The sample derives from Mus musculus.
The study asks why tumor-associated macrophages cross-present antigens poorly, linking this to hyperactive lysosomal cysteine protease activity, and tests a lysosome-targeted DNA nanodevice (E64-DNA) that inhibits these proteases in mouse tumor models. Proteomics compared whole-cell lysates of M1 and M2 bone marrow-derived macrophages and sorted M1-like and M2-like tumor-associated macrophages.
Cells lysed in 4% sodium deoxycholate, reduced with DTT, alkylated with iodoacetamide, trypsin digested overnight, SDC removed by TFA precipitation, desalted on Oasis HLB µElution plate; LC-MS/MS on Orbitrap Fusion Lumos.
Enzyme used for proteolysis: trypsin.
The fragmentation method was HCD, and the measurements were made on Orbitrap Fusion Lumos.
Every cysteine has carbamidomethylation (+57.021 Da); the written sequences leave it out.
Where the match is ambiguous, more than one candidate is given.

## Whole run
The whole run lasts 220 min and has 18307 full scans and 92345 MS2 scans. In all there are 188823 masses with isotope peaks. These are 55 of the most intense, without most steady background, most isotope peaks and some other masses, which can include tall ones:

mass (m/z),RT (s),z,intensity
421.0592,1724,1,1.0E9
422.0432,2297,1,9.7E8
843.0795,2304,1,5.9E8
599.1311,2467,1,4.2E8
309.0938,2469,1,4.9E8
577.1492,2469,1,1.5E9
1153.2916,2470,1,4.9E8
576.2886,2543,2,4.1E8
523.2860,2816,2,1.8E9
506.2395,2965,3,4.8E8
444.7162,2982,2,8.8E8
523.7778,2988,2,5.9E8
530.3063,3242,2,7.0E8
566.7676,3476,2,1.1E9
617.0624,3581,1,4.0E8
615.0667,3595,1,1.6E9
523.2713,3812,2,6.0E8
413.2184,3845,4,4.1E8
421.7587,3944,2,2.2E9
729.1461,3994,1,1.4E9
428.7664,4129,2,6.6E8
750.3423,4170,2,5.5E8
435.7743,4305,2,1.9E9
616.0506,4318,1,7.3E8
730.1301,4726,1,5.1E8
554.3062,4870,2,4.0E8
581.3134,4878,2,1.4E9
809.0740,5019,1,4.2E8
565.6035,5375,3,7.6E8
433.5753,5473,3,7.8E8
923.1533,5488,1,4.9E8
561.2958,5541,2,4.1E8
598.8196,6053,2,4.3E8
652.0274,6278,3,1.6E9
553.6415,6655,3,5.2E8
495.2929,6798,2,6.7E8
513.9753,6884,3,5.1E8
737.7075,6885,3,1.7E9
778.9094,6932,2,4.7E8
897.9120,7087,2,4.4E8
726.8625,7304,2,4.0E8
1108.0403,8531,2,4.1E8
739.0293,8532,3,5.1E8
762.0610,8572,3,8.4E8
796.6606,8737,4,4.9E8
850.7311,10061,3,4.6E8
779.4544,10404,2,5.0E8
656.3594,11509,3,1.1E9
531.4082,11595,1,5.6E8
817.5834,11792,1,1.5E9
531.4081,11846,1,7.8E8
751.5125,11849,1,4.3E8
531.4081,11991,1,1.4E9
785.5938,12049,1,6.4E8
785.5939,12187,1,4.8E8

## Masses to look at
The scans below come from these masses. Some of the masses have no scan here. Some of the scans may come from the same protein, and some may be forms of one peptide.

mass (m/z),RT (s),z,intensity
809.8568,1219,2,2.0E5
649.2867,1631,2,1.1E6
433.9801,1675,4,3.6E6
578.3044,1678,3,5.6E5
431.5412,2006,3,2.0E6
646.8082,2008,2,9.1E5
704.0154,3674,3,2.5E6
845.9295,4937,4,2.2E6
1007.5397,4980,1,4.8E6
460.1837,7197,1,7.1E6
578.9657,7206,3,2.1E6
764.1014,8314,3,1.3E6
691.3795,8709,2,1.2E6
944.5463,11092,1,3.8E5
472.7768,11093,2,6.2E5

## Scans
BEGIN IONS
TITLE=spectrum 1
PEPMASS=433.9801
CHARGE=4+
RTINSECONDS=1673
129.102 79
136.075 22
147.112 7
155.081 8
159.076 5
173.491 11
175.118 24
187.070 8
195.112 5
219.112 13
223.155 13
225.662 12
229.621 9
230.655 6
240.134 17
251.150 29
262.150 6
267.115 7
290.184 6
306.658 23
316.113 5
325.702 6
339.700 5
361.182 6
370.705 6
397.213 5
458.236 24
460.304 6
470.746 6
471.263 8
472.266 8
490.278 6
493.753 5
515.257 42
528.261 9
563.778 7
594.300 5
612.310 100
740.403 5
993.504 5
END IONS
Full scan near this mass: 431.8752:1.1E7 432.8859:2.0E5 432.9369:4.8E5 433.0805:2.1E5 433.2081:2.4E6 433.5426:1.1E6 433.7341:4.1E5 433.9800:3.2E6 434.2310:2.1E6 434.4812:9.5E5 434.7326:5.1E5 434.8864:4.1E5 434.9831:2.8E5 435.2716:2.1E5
Proposed peptide: HLKVEADAEKPGPADR (confidence 99%)
Fragment annotation:
- int PG, 155.081
- int AD-CO, 159.076
- y(1), 175.118
- int AD, 187.070
- a(2), 223.155
- y(4) 2+, 229.621
- b(4)-H2O 2+, 230.655
- b(2), 251.150
- y(6) 2+, 306.658
- int EAD, 316.113
- b(6) 2+, 339.700
- y(3), 361.182
- y(7) 2+, 370.705
- b(7) 2+, 397.213
- y(4), 458.236
- b(4)-H2O, 460.304
- y(9) 2+, 470.746
- y(5), 515.257
- y(10) 2+, 528.261
- y(11) 2+, 563.778
- y(6)-H2O, 594.300
- y(6), 612.310
- y(7), 740.403
- b(9), 993.504

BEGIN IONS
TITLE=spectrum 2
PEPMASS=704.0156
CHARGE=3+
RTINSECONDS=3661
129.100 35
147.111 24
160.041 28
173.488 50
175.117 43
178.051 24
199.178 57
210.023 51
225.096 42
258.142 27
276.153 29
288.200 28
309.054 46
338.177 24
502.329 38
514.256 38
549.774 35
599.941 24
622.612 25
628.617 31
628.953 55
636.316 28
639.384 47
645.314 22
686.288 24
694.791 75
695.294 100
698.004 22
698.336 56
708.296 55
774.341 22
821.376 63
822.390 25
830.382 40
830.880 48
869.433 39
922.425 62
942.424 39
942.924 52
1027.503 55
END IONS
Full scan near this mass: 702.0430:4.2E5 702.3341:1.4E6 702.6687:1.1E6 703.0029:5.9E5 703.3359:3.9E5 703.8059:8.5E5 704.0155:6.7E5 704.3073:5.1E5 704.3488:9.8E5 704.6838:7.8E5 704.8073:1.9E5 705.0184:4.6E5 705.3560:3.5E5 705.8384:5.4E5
Proposed peptide: LLSHLEETQHTISTDEEK (confidence 90%)
Fragment annotation:
- y(1)-H2O, 129.100
- y(1), 147.111
- a(2), 199.178
- y(2)-H2O, 258.142
- y(2), 276.153
- int LSH, 338.177
- y(16) 3+, 628.617
- y(16) 3+ iso1, 628.953
- b(11)-H2O 2+, 636.316
- b(11) 2+, 645.314
- p-H2O 3+, 698.004
- p-NH3 3+, 698.336
- y(6), 708.296
- y(7), 821.376
- y(14) 2+, 830.382
- y(14) 2+ iso1, 830.880
- y(8), 922.425
- y(16) 2+, 942.424
- y(16) 2+ iso1, 942.924

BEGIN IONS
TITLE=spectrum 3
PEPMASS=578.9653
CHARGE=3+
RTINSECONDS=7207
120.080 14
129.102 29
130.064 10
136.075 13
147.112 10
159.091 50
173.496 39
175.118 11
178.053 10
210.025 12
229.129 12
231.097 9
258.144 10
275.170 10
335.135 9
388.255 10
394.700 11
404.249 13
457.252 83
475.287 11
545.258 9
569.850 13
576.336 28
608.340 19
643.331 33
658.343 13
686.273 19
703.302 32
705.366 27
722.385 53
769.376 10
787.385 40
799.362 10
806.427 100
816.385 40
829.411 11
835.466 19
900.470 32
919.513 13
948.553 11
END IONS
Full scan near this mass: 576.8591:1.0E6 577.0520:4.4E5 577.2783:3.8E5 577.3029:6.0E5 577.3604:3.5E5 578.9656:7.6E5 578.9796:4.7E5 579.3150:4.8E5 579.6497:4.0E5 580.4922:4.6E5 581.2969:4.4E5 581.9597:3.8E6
Proposed peptide: KNWCNLITETAGSLK (confidence 99%)
Fragment annotation:
- y(1)-H2O, 129.102
- y(1), 147.112
- W immonium, 159.091
- int GSL, 258.144
- y(4), 404.249
- y(5), 475.287
- y(6), 576.336
- b(5)-NH3, 686.273
- b(5), 703.302
- y(7), 705.366
- b(6)-NH3, 799.362
- y(8), 806.427
- b(6), 816.385
- y(9), 919.513

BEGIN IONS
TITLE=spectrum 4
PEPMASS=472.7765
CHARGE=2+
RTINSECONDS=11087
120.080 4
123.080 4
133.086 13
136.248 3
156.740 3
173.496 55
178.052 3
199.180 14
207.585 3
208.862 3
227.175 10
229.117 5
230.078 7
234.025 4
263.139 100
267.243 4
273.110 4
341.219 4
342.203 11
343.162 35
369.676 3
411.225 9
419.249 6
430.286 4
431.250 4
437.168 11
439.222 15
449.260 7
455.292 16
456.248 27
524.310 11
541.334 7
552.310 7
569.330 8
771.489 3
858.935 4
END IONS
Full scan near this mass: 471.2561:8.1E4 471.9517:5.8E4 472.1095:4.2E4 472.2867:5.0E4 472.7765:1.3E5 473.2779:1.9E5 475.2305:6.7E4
Proposed peptide: LLNDLLPF (confidence 98%)
Fragment annotation:
- F immonium, 120.080
- a(2), 199.180
- b(2), 227.175
- int DL, 229.117
- int ND, 230.078
- y(2), 263.139
- b(3), 341.219
- int DLL, 342.203
- int LND, 343.162
- b(4)-NH3, 439.222
- b(4), 456.248
- a(5), 541.334
- b(5), 569.330

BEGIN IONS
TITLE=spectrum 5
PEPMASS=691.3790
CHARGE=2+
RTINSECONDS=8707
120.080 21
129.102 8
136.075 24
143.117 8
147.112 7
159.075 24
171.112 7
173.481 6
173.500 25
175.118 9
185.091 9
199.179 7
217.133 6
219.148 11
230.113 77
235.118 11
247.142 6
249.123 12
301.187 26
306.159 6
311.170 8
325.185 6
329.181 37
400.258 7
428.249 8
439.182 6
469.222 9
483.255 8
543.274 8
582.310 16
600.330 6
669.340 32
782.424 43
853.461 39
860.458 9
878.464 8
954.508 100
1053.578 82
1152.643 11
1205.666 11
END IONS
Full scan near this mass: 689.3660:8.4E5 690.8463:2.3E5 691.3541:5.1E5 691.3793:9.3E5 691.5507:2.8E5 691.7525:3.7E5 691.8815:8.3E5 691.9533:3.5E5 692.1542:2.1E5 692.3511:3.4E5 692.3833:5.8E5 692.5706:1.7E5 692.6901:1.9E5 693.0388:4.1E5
Proposed peptide: SAAVVTAISLYMR (confidence 99%)
Fragment annotation:
- Y immonium, 136.075
- int AV-CO, 143.117
- b(2), 159.075
- int AV, 171.112
- y(1), 175.118
- b(3), 230.113
- a(4), 301.187
- y(2), 306.159
- b(4)-H2O, 311.170
- b(4), 329.181
- a(5), 400.258
- b(5), 428.249
- y(3), 469.222
- y(4), 582.310
- b(7), 600.330
- y(5), 669.340
- y(6), 782.424
- y(7), 853.461
- y(8), 954.508
- y(9), 1053.578
- y(10), 1152.643
- y(11)-H2O, 1205.666

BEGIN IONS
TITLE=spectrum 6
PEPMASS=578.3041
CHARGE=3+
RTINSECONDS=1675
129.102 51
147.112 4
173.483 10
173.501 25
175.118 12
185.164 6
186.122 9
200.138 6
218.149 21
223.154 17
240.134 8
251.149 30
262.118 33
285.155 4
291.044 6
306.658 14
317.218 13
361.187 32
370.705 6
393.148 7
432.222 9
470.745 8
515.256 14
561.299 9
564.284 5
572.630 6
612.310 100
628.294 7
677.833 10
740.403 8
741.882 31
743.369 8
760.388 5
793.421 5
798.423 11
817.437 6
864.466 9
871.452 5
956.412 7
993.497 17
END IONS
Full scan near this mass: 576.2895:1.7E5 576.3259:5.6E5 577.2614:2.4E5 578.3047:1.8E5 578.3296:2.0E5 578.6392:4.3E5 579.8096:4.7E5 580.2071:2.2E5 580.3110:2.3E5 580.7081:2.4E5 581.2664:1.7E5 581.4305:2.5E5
The same neutral mass as scan 1, in a different charge state and at about the same time. Recurring here: scan 1's y(1), y(3), y(5), y(6), y(6) 2+, y(7), y(7) 2+ and y(9) 2+.
Proposed peptide: HLKVEADAEKPGPADR (confidence 99%)
Fragment annotation:
- y(1), 175.118
- a(2), 223.154
- b(2), 251.149
- y(6) 2+, 306.658
- y(3), 361.187
- y(7) 2+, 370.705
- y(9) 2+, 470.745
- y(5), 515.256
- b(10) 2+, 561.299
- p-NH3 3+, 572.630
- y(6), 612.310
- y(12) 2+, 628.294
- y(13) 2+, 677.833
- y(7), 740.403
- y(14) 2+, 741.882
- b(7), 793.421
- y(15) 2+, 798.423
- b(8), 864.466
- b(9), 993.497

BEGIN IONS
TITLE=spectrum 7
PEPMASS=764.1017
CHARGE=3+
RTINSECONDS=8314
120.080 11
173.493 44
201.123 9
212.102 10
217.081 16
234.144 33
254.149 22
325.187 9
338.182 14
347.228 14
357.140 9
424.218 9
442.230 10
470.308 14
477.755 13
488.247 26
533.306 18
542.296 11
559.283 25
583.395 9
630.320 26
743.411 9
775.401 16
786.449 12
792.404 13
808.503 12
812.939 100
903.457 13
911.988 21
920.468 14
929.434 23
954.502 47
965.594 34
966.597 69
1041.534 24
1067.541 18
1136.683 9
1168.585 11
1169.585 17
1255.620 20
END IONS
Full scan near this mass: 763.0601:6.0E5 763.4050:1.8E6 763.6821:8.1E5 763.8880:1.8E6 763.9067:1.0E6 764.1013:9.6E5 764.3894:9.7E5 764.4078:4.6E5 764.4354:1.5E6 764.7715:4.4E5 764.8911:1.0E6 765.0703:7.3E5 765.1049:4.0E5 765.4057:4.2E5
Proposed peptide: LRPLLSQLGGTLSPNLAAPERS (confidence 90%)
Fragment annotation:
- int PNL, 325.187
- y(9) 2+, 477.755
- y(4), 488.247
- y(5), 559.283
- y(6), 630.320
- y(7), 743.411
- b(7), 808.503
- y(9), 954.502
- y(10), 1041.534
- b(11), 1136.683

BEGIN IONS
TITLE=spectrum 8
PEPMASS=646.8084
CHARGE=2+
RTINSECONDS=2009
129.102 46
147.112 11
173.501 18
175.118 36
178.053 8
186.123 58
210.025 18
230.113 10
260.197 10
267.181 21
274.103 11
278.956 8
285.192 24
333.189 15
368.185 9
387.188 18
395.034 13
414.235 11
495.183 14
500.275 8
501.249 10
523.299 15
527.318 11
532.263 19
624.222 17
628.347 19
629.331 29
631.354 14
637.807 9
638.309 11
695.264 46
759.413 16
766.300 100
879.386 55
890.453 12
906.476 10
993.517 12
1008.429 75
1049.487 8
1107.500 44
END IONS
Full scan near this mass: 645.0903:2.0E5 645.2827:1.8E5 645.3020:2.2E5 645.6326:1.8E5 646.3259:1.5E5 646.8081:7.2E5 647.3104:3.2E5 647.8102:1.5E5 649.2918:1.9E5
Proposed peptide: GKVELAAECCR (confidence 99%)
Fragment annotation:
- y(1), 175.118
- b(2), 186.123
- b(3)-H2O, 267.181
- b(3), 285.192
- b(4), 414.235
- y(3), 495.183
- b(5), 527.318
- y(4), 624.222
- p-H2O 2+, 637.807
- p-H2O 2+ iso1, 638.309
- y(5), 695.264
- y(6), 766.300
- y(7), 879.386
- y(8), 1008.429
- y(9), 1107.500

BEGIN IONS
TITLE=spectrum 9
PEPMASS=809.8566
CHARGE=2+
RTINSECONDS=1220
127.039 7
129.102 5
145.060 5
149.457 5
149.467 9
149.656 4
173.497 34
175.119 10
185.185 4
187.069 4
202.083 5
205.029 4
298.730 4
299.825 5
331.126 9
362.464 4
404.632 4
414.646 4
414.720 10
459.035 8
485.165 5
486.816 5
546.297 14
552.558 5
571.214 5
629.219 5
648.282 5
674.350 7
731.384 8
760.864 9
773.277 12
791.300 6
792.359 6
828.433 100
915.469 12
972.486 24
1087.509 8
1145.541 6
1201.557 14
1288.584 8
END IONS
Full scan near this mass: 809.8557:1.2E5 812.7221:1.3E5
Proposed peptide: SGGESGGDGSPGGAGATAAR (confidence 99%)
Fragment annotation:
- b(2), 145.060
- y(1), 175.119
- b(3), 202.083
- b(4), 331.126
- y(10) 2+, 414.720
- y(6), 546.297
- b(8)-H2O, 629.219
- y(8), 674.350
- y(9), 731.384
- b(10)-H2O, 773.277
- y(10), 828.433
- y(11), 915.469
- y(12), 972.486
- y(13), 1087.509
- y(15), 1201.557
- y(16), 1288.584

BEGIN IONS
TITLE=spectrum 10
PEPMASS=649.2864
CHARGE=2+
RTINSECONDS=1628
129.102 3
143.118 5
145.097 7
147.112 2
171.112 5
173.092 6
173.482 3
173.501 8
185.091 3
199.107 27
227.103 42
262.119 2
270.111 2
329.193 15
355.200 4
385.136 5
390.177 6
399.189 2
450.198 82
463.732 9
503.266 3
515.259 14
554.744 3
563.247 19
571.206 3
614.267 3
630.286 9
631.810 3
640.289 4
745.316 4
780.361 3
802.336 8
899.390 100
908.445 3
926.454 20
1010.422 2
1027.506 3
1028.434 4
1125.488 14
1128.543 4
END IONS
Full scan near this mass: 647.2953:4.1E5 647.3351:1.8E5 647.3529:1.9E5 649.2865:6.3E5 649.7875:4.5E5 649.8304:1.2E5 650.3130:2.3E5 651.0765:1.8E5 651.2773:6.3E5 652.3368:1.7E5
Proposed peptide: ATPEPGDDGEPGR (confidence 99%)
Fragment annotation:
- a(2), 145.097
- int TP-CO, 171.112
- b(2), 173.092
- int TP, 199.107
- int PE, 227.103
- int PGD, 270.111
- y(3), 329.193
- int PGDD, 385.136
- b(4), 399.189
- y(9) 2+, 450.198
- y(5), 515.259
- y(11) 2+, 563.247
- y(6), 630.286
- p-H2O 2+, 640.289
- y(7), 745.316
- y(8), 802.336
- y(9), 899.390
- y(10)-H2O, 1010.422
- y(10), 1028.434
- y(11), 1125.488

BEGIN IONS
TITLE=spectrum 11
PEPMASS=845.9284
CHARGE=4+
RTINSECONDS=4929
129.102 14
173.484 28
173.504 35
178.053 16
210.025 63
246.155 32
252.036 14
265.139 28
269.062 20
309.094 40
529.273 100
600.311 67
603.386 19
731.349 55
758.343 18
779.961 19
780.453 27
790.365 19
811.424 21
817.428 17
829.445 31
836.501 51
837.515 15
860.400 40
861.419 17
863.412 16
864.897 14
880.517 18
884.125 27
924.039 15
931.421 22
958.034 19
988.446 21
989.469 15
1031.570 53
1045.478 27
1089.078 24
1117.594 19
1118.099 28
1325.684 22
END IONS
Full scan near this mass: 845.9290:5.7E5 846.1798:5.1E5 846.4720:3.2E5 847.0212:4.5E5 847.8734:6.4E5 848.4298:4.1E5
Proposed peptide: LKPRPSPSSIREPLLSSSEN(deam)GTGGAEMAPADAR at M+1 (confidence 90%)
Fragment annotation:
- y(2), 246.155
- y(5) 2+, 265.139
- y(5), 529.273
- y(6), 600.311
- y(7), 731.349
- b(14) 2+, 779.961
- b(15) 2+, 836.501
- y(8), 860.400
- y(9), 931.421
- b(18)-H2O 2+, 958.034
- y(10), 988.446
- b(19) 2+, 1031.570
- y(11), 1045.478
- b(20) 2+, 1089.078
- b(21) 2+, 1117.594
- b(21) 2+ iso1, 1118.099

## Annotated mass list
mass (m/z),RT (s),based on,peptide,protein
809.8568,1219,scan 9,SGGESGGDGSPGGAGATAAR,Pgrmc2
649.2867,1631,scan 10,ATPEPGDDGEPGR,a variant or close relative of Arhgef1
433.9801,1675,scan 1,HLKVEADAEKPGPADR,Arhgef1
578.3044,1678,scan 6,HLKVEADAEKPGPADR,Arhgef1
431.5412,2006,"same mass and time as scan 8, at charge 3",GKVELAAECCR,Arhgef1
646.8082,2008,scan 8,GKVELAAECCR,Arhgef1
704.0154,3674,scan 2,LLSHLEETQHTISTDEEK,Arhgef1
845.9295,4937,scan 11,LKPRPSPSSIREPLLSSSEN(deam)GTGGAEMAPADAR at M+1,Arhgef1
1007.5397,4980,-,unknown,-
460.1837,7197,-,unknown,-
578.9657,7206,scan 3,KNWCNLITETAGSLK,Arhgef1
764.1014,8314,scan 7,LRPLLSQLGGTLSPNLAAPERS,Arhgef1
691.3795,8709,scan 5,SAAVVTAISLYMR,Arhgef1
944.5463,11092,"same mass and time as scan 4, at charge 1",LLNDLLPF,Arhgef1
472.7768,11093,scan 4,LLNDLLPF,Arhgef1

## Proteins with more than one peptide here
- Scans 1, 2, 3, 4, 5, 6, 7, 8, 10 and 11: 9 peptides of Rho guanine nucleotide exchange factor 1 (Arhgef1, Q61210) or of its close relatives.